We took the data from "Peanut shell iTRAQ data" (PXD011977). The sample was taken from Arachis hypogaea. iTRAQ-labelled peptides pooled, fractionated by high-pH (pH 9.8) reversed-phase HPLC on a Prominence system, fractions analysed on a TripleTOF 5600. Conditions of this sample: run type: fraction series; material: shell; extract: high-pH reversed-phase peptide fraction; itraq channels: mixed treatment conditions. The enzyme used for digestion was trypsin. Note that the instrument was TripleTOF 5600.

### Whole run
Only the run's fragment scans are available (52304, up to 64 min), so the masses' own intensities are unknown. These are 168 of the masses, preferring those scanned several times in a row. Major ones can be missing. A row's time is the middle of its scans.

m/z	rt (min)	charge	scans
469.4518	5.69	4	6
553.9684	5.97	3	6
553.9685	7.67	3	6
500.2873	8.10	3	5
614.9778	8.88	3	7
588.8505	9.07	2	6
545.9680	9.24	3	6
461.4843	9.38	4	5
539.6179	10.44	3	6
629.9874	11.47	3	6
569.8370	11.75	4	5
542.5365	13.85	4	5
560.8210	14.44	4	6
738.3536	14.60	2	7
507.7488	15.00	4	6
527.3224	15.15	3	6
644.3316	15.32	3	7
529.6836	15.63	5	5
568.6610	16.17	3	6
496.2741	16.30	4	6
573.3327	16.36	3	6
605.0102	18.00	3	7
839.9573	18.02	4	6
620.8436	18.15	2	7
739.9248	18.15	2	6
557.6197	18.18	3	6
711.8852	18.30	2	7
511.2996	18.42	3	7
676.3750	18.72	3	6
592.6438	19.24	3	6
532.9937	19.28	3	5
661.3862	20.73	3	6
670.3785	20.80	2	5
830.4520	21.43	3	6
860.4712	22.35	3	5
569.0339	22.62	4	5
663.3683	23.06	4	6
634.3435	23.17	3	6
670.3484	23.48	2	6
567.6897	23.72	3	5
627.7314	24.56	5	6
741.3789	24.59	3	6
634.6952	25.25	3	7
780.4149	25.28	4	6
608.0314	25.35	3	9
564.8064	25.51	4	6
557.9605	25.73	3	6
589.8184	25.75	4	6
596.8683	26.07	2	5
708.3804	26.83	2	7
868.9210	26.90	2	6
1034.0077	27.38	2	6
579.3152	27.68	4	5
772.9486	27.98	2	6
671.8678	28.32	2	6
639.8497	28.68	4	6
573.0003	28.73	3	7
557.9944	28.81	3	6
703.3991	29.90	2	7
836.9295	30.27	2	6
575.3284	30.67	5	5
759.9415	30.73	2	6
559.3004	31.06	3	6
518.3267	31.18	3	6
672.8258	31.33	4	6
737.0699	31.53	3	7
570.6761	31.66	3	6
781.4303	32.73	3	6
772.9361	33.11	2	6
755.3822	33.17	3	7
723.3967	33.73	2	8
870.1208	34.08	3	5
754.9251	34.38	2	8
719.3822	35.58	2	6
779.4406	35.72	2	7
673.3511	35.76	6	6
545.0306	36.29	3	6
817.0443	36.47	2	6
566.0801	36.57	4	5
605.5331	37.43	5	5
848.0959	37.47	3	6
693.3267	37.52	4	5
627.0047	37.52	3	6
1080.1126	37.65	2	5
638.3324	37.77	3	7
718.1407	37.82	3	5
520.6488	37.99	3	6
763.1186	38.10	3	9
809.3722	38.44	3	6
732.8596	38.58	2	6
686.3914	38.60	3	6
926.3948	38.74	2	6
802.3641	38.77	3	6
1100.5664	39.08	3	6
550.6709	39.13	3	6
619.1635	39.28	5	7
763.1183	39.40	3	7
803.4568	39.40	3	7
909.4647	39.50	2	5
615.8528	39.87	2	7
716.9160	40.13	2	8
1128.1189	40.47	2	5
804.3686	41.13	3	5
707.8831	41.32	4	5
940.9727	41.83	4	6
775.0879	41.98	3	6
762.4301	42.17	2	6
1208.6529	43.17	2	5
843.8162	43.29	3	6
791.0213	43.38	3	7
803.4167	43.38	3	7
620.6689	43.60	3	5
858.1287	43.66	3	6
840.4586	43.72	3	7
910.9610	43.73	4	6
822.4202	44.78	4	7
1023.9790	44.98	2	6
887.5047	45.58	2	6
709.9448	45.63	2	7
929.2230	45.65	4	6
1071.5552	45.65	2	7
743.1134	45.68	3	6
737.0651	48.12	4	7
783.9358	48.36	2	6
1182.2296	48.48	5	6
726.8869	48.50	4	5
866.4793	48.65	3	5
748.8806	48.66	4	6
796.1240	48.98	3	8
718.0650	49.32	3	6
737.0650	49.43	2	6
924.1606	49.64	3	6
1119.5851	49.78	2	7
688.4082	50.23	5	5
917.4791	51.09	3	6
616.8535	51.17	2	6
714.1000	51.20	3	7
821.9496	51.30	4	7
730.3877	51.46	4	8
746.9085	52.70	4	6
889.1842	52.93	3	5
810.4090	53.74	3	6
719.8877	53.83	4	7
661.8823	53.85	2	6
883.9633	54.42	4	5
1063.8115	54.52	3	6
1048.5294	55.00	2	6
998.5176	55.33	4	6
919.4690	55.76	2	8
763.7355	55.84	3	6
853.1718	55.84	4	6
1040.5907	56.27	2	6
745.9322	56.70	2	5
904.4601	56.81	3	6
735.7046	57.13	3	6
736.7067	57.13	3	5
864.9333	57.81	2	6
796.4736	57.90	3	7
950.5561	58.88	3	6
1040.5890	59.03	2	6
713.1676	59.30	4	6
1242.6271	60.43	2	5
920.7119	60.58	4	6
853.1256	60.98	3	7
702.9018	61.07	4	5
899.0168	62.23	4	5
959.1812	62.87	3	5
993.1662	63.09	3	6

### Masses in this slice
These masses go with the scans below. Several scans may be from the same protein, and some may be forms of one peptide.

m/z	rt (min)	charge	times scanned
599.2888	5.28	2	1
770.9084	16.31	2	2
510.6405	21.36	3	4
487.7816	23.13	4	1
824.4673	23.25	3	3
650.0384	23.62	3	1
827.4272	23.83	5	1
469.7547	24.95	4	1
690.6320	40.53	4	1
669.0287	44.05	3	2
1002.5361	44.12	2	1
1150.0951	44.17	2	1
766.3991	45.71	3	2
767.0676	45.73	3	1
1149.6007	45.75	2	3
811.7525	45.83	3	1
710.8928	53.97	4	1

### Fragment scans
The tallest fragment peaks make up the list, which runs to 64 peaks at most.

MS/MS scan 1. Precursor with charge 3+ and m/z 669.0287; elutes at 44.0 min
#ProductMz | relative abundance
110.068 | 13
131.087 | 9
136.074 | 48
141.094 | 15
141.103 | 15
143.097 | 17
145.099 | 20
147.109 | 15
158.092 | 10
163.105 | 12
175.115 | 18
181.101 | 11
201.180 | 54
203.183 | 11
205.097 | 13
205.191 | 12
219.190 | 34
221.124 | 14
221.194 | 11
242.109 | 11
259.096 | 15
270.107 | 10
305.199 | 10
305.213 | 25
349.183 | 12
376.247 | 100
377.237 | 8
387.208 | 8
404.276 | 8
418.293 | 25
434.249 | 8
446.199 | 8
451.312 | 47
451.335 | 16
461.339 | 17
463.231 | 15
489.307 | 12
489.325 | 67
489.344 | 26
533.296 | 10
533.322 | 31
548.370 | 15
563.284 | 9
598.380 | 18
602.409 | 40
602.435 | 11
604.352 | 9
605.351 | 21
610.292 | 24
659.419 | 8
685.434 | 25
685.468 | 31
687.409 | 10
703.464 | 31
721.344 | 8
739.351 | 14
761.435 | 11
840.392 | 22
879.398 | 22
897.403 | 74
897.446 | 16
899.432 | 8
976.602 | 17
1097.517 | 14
Fragment annotation:
349.183 y3 +SSR
463.231 y4 +N
610.292 y5 +F
739.351 y6 +E
840.392 y7 +T
897.403 y8 +G
1097.517 y10 +SI
376.247 b1 +[iTRAQ8plex]-A
489.325 b2 +L
602.409 b3 +L
703.464 b4 +T
158.092 y1-17
446.199 y4-17
879.398 y8-18
685.468 b4-18
461.339 a2
305.213 whole tag
Top candidate: [iTRAQ8plex]-ALLTFGSIGTEFNSSR at M+1, 99%

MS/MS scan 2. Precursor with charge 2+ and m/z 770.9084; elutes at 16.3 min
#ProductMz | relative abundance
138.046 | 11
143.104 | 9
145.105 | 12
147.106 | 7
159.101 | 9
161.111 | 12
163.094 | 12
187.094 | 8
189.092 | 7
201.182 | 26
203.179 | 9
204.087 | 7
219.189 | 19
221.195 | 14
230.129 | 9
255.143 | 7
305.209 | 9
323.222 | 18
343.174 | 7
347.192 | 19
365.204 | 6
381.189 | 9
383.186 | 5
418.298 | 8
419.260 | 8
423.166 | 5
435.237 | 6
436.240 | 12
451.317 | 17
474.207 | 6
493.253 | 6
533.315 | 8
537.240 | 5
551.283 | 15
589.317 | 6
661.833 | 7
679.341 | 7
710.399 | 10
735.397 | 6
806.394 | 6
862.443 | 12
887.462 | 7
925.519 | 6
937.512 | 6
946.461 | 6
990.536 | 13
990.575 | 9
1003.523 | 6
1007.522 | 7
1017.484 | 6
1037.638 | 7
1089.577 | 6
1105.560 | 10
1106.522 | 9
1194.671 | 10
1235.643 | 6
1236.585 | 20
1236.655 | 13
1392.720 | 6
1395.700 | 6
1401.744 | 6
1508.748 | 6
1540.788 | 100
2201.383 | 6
Fragment annotation:
435.237 y3 +YPR
990.536 y9
1105.560 y10 +D
551.283 b2 +[iTRAQ8plex]-MD
679.341 b4 +GA
1007.522 b7 +VQT
255.143 y2-17
1089.577 b8-17
Top candidate: [iTRAQ8plex]-MDGAVQTVYPR, 90%

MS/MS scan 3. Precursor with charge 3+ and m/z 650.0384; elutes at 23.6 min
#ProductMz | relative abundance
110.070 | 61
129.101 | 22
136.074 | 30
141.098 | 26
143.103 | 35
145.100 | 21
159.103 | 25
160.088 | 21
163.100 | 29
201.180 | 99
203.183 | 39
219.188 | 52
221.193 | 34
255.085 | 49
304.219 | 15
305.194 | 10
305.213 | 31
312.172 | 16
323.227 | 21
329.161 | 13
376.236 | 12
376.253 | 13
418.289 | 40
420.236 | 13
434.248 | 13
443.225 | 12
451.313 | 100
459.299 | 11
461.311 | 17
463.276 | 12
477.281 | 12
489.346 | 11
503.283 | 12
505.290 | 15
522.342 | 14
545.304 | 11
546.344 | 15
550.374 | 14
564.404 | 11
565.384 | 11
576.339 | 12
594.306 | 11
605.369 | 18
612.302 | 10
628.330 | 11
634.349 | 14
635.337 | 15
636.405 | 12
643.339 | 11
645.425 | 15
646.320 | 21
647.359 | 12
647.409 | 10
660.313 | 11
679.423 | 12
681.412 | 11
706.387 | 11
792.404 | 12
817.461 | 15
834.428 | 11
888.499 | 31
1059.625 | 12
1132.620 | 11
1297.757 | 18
Fragment annotation:
451.313 y1 +K[iTRAQ8plex]
550.374 y2 +V
679.423 y3 +E
418.289 b1 +[iTRAQ8plex]-L
645.425 b3 +LN
888.499 b5 +QD
1132.620 b7 +PF
635.337 b8^2 +H
643.339 y8-18^2
110.070 Imm-H
Top candidate: [iTRAQ8plex]-LLNQDPFHEVK[iTRAQ8plex], 98%

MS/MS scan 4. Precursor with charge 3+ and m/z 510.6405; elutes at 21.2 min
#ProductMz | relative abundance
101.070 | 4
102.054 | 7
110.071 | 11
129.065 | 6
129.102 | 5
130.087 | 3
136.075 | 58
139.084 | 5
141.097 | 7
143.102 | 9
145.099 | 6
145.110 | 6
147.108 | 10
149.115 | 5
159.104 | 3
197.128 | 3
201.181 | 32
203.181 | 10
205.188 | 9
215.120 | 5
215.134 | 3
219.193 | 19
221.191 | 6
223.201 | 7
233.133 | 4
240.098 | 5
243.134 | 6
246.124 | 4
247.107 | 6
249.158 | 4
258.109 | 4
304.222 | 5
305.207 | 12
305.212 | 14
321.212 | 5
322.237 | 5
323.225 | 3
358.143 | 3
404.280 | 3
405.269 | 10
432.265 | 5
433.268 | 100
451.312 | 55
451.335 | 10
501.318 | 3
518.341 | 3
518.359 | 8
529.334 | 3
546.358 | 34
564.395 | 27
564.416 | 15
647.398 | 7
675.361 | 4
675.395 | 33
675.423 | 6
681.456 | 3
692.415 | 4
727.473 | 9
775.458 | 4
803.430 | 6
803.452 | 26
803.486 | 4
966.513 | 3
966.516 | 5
Fragment annotation:
451.312 y1 +K[iTRAQ8plex]
564.395 y2 +L
727.473 y3 +Y
433.268 b1 +[iTRAQ8plex]-Q
546.358 b2 +L
675.395 b3 +E
803.452 b4 +Q
966.516 b5 +Y
529.334 b2-17
405.269 a1
518.359 a2
647.398 a3
775.458 a4
240.098 int(EQ-18)
243.134 int(LE)
258.109 int(EQ)
101.070 Imm-Q
102.054 Imm-E
136.075 Imm-Y
305.212 whole tag
Top candidate: [iTRAQ8plex]-QLEQYLK[iTRAQ8plex], 98%

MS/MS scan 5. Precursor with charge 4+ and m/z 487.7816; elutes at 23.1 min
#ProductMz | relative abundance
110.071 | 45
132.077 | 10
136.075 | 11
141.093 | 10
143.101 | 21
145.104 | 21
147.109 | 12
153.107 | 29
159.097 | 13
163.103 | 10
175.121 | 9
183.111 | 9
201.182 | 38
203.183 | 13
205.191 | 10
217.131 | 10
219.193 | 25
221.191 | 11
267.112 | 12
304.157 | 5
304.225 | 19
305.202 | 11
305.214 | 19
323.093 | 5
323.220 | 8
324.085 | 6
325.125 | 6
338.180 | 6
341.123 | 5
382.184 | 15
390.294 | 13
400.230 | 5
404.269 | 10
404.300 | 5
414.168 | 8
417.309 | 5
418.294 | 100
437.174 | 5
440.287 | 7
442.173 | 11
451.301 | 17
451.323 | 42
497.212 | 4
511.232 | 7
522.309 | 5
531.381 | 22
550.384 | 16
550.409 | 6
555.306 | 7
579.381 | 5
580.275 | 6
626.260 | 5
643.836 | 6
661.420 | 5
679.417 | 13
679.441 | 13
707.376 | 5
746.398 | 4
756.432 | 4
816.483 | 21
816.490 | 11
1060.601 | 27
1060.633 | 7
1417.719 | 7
Same neutral mass as scan 3, at another charge and at about the same time. Shared peaks include scan 3's b1, y1 and y2.
Fragment annotation:
451.323 y1 +K[iTRAQ8plex]
550.384 y2 +V
679.441 y3 +E
816.490 y4 +H
1060.601 y6 +PF
1417.719 y9 +NQD
418.294 b1 +[iTRAQ8plex]-L
531.381 b2 +L
661.420 y3-18
400.230 y4-17^2
643.836 y8-17^2
382.184 int(PFH)
497.212 int(DPFH)
511.232 int(PFHE)
110.071 Imm-H
305.214 whole tag
Top candidate: [iTRAQ8plex]-LLNQDPFHEVK[iTRAQ8plex], 99%

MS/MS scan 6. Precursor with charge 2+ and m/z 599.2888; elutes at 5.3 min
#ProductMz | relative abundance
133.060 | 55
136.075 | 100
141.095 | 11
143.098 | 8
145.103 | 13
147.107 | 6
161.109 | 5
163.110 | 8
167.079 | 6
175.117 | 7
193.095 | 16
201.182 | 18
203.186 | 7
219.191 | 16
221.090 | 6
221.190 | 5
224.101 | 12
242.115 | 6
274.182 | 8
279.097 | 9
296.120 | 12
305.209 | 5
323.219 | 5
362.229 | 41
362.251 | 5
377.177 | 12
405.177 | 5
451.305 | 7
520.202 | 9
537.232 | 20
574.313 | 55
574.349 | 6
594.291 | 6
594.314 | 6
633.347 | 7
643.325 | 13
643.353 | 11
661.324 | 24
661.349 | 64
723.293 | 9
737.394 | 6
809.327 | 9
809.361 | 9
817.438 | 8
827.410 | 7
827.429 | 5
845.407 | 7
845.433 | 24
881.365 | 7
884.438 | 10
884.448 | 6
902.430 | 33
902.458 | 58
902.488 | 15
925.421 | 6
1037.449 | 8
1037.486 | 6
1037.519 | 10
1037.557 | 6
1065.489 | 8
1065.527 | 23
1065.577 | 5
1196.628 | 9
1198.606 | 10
Fragment annotation:
133.060 y1 +N
296.120 y2 +Y
537.232 y5 +PSG
362.229 b1 +[iTRAQ8plex]-G
574.313 b3 +PD
661.349 b4 +S
845.433 b6 +PS
902.458 b7 +G
1065.527 b8 +Y
279.097 y2-17
520.202 y5-17
643.325 b4-18
827.429 b6-18
884.438 b7-18
817.438 a6
1037.519 a8
221.090 int(GY)
242.115 int(PSG)
405.177 int(PSGY)
136.075 Imm-Y
Top candidate: [iTRAQ8plex]-GPDSPSGYN, 99%

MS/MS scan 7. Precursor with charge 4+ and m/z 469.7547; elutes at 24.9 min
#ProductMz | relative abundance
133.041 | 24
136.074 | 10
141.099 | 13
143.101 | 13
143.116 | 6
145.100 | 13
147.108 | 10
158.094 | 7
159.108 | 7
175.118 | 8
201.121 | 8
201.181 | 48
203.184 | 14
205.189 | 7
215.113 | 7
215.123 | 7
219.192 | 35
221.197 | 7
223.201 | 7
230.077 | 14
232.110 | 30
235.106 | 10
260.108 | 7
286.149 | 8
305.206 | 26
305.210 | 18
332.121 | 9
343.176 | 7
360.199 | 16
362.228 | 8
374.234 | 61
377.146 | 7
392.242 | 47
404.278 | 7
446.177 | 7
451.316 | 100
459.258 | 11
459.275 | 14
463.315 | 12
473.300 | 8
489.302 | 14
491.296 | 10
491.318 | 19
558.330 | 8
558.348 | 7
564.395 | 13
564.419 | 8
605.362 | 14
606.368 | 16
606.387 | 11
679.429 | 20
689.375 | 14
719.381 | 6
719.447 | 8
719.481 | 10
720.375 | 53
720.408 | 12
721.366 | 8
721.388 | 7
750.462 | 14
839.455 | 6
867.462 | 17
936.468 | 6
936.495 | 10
Fragment annotation:
451.316 y1 +K[iTRAQ8plex]
564.395 y2 +L
679.429 y3 +D
750.462 y4 +A
392.242 b1 +[iTRAQ8plex]-S
491.318 b2 +V
605.362 b3 +N
720.375 b4 +D
867.462 b5 +F
473.300 b2-18
463.315 a2
839.455 a5
377.146 int(NDF)
133.041 Imm-C(cam)
305.210 whole tag
Top candidate: [iTRAQ8plex]-SVNDFC[Carbamidomethyl]VADLK[iTRAQ8plex], 99%

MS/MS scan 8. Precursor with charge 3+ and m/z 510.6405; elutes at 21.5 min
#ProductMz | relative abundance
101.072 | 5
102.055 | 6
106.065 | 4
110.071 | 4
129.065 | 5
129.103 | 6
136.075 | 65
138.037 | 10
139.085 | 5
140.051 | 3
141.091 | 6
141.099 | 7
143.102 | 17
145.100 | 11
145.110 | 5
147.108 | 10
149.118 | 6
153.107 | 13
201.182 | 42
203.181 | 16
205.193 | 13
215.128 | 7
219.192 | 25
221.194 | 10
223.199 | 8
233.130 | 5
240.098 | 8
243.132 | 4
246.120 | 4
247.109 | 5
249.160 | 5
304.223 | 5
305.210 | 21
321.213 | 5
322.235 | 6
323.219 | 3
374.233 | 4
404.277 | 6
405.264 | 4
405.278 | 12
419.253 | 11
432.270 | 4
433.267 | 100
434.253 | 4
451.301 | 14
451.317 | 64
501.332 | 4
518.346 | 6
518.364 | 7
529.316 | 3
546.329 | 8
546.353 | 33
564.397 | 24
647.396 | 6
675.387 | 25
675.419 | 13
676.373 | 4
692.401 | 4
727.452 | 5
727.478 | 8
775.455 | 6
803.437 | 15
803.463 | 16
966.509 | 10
The same precursor as scan 4 and at about the same time. Recurring here: scan 4's b1, b2, b3, b4, b5, y1, y2 and y3.
Fragment annotation:
451.317 y1 +K[iTRAQ8plex]
564.397 y2 +L
727.478 y3 +Y
433.267 b1 +[iTRAQ8plex]-Q
546.353 b2 +L
675.387 b3 +E
803.463 b4 +Q
966.509 b5 +Y
529.316 b2-17
405.278 a1
518.364 a2
647.396 a3
775.455 a4
243.132 int(LE)
101.072 Imm-Q
102.055 Imm-E
136.075 Imm-Y
305.210 whole tag
Top candidate: [iTRAQ8plex]-QLEQYLK[iTRAQ8plex], 99%

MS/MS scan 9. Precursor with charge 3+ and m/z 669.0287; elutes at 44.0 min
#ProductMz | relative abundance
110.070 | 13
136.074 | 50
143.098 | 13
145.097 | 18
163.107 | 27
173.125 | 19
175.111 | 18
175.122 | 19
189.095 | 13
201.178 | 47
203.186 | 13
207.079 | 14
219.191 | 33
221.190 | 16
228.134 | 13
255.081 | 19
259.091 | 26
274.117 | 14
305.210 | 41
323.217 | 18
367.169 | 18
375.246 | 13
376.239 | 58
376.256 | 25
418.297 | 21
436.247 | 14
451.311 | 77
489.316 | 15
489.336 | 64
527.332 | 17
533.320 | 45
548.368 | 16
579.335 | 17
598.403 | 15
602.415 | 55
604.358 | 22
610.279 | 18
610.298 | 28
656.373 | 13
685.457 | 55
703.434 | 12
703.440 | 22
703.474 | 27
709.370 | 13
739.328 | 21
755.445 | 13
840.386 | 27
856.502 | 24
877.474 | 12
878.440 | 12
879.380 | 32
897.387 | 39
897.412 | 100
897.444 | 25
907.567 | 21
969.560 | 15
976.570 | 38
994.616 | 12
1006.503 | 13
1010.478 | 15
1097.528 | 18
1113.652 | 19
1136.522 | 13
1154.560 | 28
Fragment annotation:
175.122 y1 +R
610.298 y5
739.328 y6 +E
840.386 y7 +T
897.412 y8 +G
1010.478 y9 +I
1097.528 y10 +S
1154.560 y11 +G
376.256 b1 +[iTRAQ8plex]-A
489.336 b2 +L
602.415 b3 +L
703.474 b4 +T
907.567 b6 +FG
879.380 y8-18
1136.522 y11-18
685.457 b4-18
976.570 b7-18
Top candidate: [iTRAQ8plex]-ALLTFGSIGTEFNSSR at M+1, 99%

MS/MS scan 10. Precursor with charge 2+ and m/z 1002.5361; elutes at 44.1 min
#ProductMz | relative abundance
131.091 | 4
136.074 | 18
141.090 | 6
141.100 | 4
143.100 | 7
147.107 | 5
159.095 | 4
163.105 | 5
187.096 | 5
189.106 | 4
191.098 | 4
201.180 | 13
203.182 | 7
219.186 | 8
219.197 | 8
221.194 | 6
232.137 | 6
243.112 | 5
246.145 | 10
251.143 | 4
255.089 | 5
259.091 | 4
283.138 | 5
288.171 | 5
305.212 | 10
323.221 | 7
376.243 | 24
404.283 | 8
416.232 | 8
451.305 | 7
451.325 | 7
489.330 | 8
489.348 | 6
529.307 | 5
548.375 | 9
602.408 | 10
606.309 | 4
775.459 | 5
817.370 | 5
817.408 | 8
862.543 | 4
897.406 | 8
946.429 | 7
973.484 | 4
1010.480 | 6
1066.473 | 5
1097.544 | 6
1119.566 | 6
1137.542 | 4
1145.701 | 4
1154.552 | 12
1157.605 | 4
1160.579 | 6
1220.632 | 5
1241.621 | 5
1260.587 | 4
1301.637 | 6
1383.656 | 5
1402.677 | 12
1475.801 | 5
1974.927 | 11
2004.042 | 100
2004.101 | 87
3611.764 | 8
Fragment annotation:
897.406 y8
1010.480 y9 +I
1097.544 y10 +S
1154.552 y11 +G
1301.637 y12 +F
1402.677 y13 +T
376.243 b1 +[iTRAQ8plex]-A
489.330 b2 +L
602.408 b3 +L
305.212 whole tag
Top candidate: [iTRAQ8plex]-ALLTFGSIGTEFNSSR, 99%

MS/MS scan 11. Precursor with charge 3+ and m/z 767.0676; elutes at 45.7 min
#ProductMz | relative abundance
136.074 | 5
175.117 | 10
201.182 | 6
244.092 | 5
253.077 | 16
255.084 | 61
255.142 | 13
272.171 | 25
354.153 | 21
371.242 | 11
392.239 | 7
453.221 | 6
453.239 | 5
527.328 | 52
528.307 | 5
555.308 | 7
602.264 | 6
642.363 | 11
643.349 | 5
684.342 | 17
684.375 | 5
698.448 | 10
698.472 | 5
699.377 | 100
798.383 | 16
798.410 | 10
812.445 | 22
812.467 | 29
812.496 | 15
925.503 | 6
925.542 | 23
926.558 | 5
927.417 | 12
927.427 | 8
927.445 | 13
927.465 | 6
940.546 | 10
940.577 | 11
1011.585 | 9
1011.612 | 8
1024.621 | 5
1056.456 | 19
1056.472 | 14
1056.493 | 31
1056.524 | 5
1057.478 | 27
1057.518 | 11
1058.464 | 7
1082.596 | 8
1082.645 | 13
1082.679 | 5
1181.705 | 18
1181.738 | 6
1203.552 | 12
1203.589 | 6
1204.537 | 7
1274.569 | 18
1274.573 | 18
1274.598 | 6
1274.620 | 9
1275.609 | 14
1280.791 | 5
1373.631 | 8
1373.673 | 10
Fragment annotation:
175.117 y1 +R
272.171 y2 +P
371.242 y3 +V
527.328 y5 +GV
642.363 y6 +N[Deamidated]
699.377 y7 +G
812.467 y8 +L
925.542 y9 +L
1024.621 y10 +V
392.239 b1 +[iTRAQ8plex]-S
555.308 b2 +Y
684.342 b3 +E
798.383 b4 +N
927.445 b5 +E
1056.472 b6 +E
1203.552 b7 +F
1274.573 b8 +A
1373.673 b9 +V
255.142 y2-17
244.092 int(EN)
136.074 Imm-Y
1057.478 b6 13C
Top candidate: [iTRAQ8plex]-SYENEEFAVLLGN[Deamidated]GVVPR at M+1, 90%

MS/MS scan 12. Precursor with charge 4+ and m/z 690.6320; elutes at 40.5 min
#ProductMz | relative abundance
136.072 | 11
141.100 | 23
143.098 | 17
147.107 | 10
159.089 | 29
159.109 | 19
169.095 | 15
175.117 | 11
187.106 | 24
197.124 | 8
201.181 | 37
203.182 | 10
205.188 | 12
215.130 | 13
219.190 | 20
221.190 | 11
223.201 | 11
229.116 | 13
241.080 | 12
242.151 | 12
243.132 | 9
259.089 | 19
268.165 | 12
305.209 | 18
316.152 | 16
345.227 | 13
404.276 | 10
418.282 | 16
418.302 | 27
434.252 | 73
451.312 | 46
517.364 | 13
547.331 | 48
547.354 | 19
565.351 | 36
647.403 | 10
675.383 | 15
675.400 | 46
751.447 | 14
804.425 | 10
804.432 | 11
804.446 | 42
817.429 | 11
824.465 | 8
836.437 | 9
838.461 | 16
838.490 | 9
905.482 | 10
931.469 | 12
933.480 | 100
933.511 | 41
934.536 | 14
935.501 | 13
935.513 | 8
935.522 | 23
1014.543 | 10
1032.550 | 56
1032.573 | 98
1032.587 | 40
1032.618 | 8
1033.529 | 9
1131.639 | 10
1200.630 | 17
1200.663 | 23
Fragment annotation:
451.312 y1 +K[iTRAQ8plex]
565.351 y2 +N
751.447 y3 +W
838.461 y4 +S
935.522 y5 +P
1032.573 y6 +P
1200.663 y8 +PA
434.252 b1 +[iTRAQ8plex]-E
547.331 b2 +L
675.400 b3 +Q
804.446 b4 +E
933.480 b5 +E
1032.550 b6 +V
1131.639 b7 +V
1014.543 b6-18
1200.630 b8-18
647.403 a3
905.482 a5
141.100 int(PA-28)
169.095 int(PA)
187.106 int(VS)
229.116 int(EV)
241.080 int(EE-18)
242.151 int(LQ)
243.132 int(EL)
259.089 int(EE)
305.209 whole tag
Top candidate: [iTRAQ8plex]-ELQEEVVSVELPAPPSWNK[iTRAQ8plex], 99%

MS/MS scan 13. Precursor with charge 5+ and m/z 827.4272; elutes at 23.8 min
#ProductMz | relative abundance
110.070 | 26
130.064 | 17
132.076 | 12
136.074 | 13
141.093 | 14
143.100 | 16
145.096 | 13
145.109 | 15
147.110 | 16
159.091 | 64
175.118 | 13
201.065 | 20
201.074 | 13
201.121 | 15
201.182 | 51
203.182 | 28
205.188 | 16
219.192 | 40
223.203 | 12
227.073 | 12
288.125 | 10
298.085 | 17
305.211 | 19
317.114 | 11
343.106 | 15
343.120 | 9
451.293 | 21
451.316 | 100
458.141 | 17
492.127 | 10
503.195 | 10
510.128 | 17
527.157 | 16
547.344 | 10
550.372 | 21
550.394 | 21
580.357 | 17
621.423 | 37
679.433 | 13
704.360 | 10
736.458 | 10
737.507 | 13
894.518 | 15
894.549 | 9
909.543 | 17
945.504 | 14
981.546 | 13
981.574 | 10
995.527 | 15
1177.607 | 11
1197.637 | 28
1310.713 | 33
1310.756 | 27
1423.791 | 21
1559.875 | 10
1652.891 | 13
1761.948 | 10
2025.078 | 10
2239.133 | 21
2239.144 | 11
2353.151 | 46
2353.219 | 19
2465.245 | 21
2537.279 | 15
Fragment annotation:
451.316 y1 +K[iTRAQ8plex]
550.394 y2 +V
621.423 y3 +A
736.458 y4 +D
894.518 y6 +GT
981.546 y7 +S
737.507 b1 +[iTRAQ8plex]-K[iTRAQ8plex]
1197.637 b5
1310.756 b6 +L
1423.791 b7 +I
1761.948 b11
945.504 b12^2 +Q
2239.133 b15 +YGE
2353.151 b16 +N
2537.279 b18 +LA
110.070 Imm-H
136.074 Imm-Y
159.091 Imm-W
305.211 whole tag
Top candidate: [iTRAQ8plex]-K[iTRAQ8plex]GDC[Carbamidomethyl]QLIHSGGQYGENLAWGSGDLSGTDAVK[iTRAQ8plex], 99%

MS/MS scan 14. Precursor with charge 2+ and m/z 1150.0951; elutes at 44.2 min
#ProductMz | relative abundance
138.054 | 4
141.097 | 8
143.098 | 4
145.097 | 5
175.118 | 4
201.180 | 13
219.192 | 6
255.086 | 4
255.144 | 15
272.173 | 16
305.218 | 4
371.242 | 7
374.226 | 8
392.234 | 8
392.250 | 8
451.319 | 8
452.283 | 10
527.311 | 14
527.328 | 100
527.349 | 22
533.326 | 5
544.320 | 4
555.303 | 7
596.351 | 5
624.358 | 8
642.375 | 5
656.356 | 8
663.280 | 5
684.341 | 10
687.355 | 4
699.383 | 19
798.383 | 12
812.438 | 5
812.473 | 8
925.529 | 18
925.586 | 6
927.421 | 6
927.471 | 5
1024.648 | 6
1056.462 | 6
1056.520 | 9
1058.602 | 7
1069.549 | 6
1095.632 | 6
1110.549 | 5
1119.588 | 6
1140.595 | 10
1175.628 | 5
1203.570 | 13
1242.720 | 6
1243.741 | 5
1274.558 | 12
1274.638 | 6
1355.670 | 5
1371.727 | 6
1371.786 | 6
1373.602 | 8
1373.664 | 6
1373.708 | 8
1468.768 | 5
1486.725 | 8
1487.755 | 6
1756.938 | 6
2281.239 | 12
Fragment annotation:
175.118 y1 +R
272.173 y2 +P
371.242 y3 +V
527.328 y5 +GV
699.383 y7 +GN[Deamidated]
812.473 y8 +L
925.529 y9 +L
1095.632 y11 +AV
1242.720 y12 +F
1371.786 y13 +E
392.250 b1 +[iTRAQ8plex]-S
555.303 b2 +Y
684.341 b3 +E
798.383 b4 +N
927.421 b5 +E
1056.462 b6 +E
1203.570 b7 +F
1373.664 b9 +AV
1486.725 b10 +L
255.144 y2-17
527.311 a2
656.356 a3
1140.595 parent-18^2
Top candidate: [iTRAQ8plex]-SYENEEFAVLLGN[Deamidated]GVVPR at M+1, 90%

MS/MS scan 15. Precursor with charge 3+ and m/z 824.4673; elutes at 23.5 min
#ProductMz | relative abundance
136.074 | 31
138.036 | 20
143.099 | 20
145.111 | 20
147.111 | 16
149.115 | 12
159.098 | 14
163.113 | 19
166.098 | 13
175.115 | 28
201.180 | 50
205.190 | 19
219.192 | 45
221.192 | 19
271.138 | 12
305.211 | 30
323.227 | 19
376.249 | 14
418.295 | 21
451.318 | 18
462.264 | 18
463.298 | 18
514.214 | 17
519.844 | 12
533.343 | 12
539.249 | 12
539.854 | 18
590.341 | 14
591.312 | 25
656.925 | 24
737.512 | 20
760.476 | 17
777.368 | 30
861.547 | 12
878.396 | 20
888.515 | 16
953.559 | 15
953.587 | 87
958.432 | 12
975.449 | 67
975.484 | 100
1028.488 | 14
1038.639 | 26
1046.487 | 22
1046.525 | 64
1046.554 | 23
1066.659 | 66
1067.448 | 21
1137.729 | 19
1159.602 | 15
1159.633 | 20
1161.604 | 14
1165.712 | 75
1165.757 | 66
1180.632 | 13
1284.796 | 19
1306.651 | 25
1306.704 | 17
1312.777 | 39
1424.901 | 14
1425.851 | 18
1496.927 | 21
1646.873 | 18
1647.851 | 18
Fragment annotation:
462.264 y4
591.312 y5 +E
777.368 y7 +GE
975.484 y9 +PT
1046.525 y10 +A
1159.602 y11 +I
1306.651 y12 +F
1647.851 y15 +EIV
737.512 b1 +[iTRAQ8plex]-K[iTRAQ8plex]
953.587 b3 +SE
1066.659 b4 +I
1165.757 b5 +V
1496.927 b8 +FIA
958.432 y9-17
1028.488 y10-18
514.214 int(PTGEE)
305.211 whole tag
Top candidate: [iTRAQ8plex]-K[iTRAQ8plex]SEIVFIAPTGEEISSR, 99%

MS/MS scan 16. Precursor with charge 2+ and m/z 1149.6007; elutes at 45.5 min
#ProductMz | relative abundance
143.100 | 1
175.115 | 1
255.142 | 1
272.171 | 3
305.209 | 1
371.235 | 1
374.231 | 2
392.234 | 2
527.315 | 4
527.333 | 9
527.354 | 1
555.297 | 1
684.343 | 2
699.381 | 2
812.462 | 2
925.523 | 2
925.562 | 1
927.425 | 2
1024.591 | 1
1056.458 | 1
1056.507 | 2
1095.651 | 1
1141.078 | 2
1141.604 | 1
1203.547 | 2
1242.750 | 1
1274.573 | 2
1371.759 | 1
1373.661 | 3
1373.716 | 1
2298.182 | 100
Fragment annotation:
272.171 y2 +PR
371.235 y3 +V
527.333 y5 +GV
699.381 y7 +GN[Deamidated]
812.462 y8 +L
925.562 y9 +L
1095.651 y11 +AV
1371.759 y13 +EF
555.297 b2 +[iTRAQ8plex]-SY
684.343 b3 +E
927.425 b5 +NE
1056.458 b6 +E
1203.547 b7 +F
1274.573 b8 +A
1373.661 b9 +V
255.142 y2-17
527.315 a2
1141.078 parent-17^2
2298.182 parent
Top candidate: [iTRAQ8plex]-SYENEEFAVLLGN[Deamidated]GVVPR, 98%

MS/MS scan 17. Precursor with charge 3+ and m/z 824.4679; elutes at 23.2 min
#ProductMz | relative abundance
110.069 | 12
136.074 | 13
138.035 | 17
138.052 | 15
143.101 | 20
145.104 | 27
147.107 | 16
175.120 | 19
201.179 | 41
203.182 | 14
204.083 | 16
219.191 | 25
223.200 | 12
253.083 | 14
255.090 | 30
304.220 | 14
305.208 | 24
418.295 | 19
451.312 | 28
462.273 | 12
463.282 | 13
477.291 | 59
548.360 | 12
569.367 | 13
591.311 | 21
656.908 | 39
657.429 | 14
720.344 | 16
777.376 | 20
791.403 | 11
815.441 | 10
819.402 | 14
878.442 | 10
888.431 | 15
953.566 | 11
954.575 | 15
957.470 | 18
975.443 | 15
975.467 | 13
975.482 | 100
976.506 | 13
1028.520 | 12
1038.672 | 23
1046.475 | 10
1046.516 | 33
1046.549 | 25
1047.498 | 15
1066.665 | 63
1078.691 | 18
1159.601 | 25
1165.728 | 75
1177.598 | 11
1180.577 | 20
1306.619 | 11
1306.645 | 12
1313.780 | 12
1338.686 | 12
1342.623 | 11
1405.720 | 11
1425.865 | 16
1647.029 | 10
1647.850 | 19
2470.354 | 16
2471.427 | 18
Same precursor as scan 15 and at about the same time. Shared peaks include that scan's y4, y5, y7, y9, y10, y11, y12 and y15.
Fragment annotation:
175.120 y1 +R
462.273 y4 +ISS
591.311 y5 +E
720.344 y6 +E
777.376 y7 +G
975.467 y9 +PT
1046.516 y10 +A
1159.601 y11 +I
1306.645 y12 +F
1405.720 y13 +V
1647.850 y15 +EI
953.566 b3 +[iTRAQ8plex]-K[iTRAQ8plex]SE
477.291 b3^2
1066.665 b4 +I
1165.728 b5 +V
656.908 b6^2 +F
1425.865 b7 +I
957.470 y9-18
1028.520 y10-18
815.441 y15-18^2
1038.672 a4
Top candidate: [iTRAQ8plex]-K[iTRAQ8plex]SEIVFIAPTGEEISSR, 99%

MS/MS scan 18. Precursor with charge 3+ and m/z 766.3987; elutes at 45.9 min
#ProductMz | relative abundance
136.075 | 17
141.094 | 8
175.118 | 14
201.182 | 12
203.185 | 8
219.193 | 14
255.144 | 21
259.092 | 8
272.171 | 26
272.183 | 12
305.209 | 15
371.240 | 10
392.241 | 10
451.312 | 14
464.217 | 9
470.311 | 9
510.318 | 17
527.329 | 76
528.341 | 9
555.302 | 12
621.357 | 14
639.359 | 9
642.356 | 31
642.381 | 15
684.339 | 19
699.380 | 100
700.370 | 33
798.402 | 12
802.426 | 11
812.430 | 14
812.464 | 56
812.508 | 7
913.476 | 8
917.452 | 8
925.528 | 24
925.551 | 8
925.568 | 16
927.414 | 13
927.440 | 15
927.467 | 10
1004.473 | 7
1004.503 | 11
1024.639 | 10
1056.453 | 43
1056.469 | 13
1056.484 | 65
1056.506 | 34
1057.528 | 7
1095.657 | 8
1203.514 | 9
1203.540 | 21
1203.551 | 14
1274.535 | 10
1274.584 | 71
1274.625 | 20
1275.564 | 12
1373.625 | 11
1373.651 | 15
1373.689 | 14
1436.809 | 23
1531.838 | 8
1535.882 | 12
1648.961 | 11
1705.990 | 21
Compared with scan 16, this peptide measures about 1.01 Da lighter. The peaks in common include scan 16's b3, b5, b7, b8, b9, y2, y3 and y5.
Fragment annotation:
175.118 y1 +R
272.171 y2 +P
371.240 y3 +V
470.311 y4 +V
527.329 y5 +G
392.241 b1 +[iTRAQ8plex]-S
555.302 b2 +Y
684.339 b3 +E
798.402 b4 +N
927.440 b5 +E
1056.484 b6 +E
1203.551 b7 +F
1274.584 b8 +A
1373.651 b9 +V
255.144 y2-17
136.075 Imm-Y
Top candidate: [iTRAQ8plex]-SYENEEFAVLLGNGVVPR, 90%

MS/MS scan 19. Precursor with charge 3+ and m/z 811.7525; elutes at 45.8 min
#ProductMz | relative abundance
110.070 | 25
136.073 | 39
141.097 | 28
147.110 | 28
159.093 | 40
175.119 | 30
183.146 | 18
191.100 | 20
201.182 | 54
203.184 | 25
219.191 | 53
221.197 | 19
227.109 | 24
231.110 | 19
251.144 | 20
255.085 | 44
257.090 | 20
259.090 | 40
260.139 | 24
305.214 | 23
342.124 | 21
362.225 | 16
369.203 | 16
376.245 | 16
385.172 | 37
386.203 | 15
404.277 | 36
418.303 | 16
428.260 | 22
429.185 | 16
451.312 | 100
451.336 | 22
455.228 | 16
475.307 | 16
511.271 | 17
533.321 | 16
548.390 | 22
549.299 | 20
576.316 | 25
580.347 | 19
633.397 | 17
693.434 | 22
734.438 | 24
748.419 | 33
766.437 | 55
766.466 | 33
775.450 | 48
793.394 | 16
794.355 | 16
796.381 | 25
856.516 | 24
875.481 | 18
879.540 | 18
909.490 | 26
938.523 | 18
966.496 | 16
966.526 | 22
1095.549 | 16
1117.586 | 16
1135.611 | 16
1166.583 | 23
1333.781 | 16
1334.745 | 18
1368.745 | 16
Fragment annotation:
175.119 y1 +R
796.381 y7
909.490 y8 +I
966.496 y9 +G
1095.549 y10 +E
1166.583 y11 +A
775.450 b4
938.523 b5 +Y
305.214 whole tag
Top candidate: [iTRAQ8plex]-EN[Deamidated]LLYTEVAEGINSYGVTR, 70%

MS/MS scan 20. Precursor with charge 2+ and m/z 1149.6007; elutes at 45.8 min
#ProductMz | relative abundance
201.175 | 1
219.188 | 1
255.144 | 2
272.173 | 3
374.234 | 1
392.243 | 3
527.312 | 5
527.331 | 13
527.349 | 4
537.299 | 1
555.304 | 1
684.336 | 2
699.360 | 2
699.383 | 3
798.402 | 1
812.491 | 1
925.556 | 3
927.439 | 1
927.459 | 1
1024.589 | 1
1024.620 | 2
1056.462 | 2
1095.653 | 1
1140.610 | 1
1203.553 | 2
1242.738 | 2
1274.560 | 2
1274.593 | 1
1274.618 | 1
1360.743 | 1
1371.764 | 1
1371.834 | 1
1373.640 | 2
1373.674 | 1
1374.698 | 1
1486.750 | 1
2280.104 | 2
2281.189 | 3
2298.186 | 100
Same precursor as scan 16 and at about the same time. Recurring here: scan 16's b8, b9, y2, y5, y7, y9, y11 and y13.
Fragment annotation:
272.173 y2 +PR
527.331 y5 +GVV
699.383 y7 +GN[Deamidated]
925.556 y9 +LL
1024.620 y10 +V
1095.653 y11 +A
1242.738 y12 +F
1371.764 y13 +E
392.243 b1 +[iTRAQ8plex]-S
555.304 b2 +Y
798.402 b4 +EN
927.439 b5 +E
1056.462 b6 +E
1203.553 b7 +F
1274.593 b8 +A
1373.640 b9 +V
1486.750 b10 +L
255.144 y2-17
537.299 b2-18
527.312 a2
1140.610 parent-18^2
Top candidate: [iTRAQ8plex]-SYENEEFAVLLGN[Deamidated]GVVPR, 99%

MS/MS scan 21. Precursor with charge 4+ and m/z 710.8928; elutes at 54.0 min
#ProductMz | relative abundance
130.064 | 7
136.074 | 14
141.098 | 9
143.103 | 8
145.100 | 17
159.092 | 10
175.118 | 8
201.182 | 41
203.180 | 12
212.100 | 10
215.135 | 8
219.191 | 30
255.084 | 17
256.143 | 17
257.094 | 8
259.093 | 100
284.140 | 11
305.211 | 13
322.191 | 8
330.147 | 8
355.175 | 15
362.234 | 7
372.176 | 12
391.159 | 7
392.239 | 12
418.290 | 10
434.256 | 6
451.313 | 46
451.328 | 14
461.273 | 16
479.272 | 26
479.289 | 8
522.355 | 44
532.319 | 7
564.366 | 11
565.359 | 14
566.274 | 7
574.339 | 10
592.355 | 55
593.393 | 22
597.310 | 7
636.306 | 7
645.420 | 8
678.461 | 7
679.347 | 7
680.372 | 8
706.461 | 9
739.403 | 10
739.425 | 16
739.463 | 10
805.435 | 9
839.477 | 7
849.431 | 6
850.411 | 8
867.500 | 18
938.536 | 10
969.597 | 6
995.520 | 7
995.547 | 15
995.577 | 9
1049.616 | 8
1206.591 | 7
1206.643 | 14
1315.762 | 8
Fragment annotation:
451.313 y1 +K[iTRAQ8plex]
522.355 y2 +A
593.393 y3 +A
392.239 b1 +[iTRAQ8plex]-S
479.272 b2 +S
592.355 b3 +I
739.425 b4 +F
867.500 b5 +Q
938.536 b6 +A
995.547 b7 +G
1206.643 b9 +PN
461.273 b2-18
574.339 b3-18
564.366 a3
355.175 int(PWA)
391.159 int(ENF)
566.274 int(PNPWA)
159.092 Imm-W
305.211 whole tag
Top candidate: [iTRAQ8plex]-SSIFQAGPNPWAIENFALAAK[iTRAQ8plex], 99%

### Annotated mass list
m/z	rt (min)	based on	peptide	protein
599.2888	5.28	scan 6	[iTRAQ8plex]-GPDSPSGYN	OxOxs
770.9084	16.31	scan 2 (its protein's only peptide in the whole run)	[iTRAQ8plex]-MDGAVQTVYPR	Protein CDI (A0A445D7E6) (rests on one peptide)
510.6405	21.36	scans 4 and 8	[iTRAQ8plex]-QLEQYLK[iTRAQ8plex]	MBD domain-containing protein (A0A445CIM7)
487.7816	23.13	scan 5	[iTRAQ8plex]-LLNQDPFHEVK[iTRAQ8plex]	GBF-interacting protein 1 N-terminal domain-containing protein (A0A6B9V6C6)
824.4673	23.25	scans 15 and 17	[iTRAQ8plex]-K[iTRAQ8plex]SEIVFIAPTGEEISSR	MBD domain-containing protein (A0A445CIM7)
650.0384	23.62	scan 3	[iTRAQ8plex]-LLNQDPFHEVK[iTRAQ8plex]	GBF-interacting protein 1 N-terminal domain-containing protein (A0A6B9V6C6)
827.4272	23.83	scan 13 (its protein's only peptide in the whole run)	[iTRAQ8plex]-K[iTRAQ8plex]GDC[Carbamidomethyl]QLIHSGGQYGENLAWGSGDLSGTDAVK[iTRAQ8plex]	SCP domain-containing protein (A0A444WXT7) (rests on one peptide)
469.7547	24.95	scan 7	[iTRAQ8plex]-SVNDFC[Carbamidomethyl]VADLK[iTRAQ8plex]	OxOxs
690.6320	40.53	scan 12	[iTRAQ8plex]-ELQEEVVSVELPAPPSWNK[iTRAQ8plex]	MBD domain-containing protein (A0A445CIM7)
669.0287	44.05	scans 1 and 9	[iTRAQ8plex]-ALLTFGSIGTEFNSSR at M+1	GBF-interacting protein 1 N-terminal domain-containing protein (A0A6B9V6C6)
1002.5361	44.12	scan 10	[iTRAQ8plex]-ALLTFGSIGTEFNSSR	GBF-interacting protein 1 N-terminal domain-containing protein (A0A6B9V6C6)
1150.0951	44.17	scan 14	[iTRAQ8plex]-SYENEEFAVLLGN[Deamidated]GVVPR at M+1	Semialdehyde dehydrogenase NAD-binding domain-containing protein (A0A445B796)
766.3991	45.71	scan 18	[iTRAQ8plex]-SYENEEFAVLLGNGVVPR	Semialdehyde dehydrogenase NAD-binding domain-containing protein (A0A445B796)
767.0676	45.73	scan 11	[iTRAQ8plex]-SYENEEFAVLLGN[Deamidated]GVVPR at M+1	Semialdehyde dehydrogenase NAD-binding domain-containing protein (A0A445B796)
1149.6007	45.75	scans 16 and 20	[iTRAQ8plex]-SYENEEFAVLLGN[Deamidated]GVVPR	Semialdehyde dehydrogenase NAD-binding domain-containing protein (A0A445B796)
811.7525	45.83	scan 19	[iTRAQ8plex]-EN[Deamidated]LLYTEVAEGINSYGVTR (uncertain)	Semialdehyde dehydrogenase NAD-binding domain-containing protein (A0A445B796), if the peptide is right
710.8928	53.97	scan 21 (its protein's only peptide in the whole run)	[iTRAQ8plex]-SSIFQAGPNPWAIENFALAAK[iTRAQ8plex]	Vacuolar membrane protease (A0A444XSU3) (rests on one peptide)

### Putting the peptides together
- Scans 1, 3, 5, 9 and 10: 2 peptides of GBF-interacting protein 1 N-terminal domain-containing protein (DS421_19g647170, A0A6B9V6C6). These scans cover residues 137-147 and 507-522 of its 923 residues.
- Scans 4, 8, 12, 15 and 17: 3 peptides of MBD domain-containing protein (Ahy_A07g037392, A0A445CIM7). These scans cover residues 68-86, 98-114 and 116-122 of its 352 residues.
- Scans 6 and 7: 2 peptides of Germin-like protein (OxOxs, A7LIS5). These scans cover residues 25-44 of its 220 residues.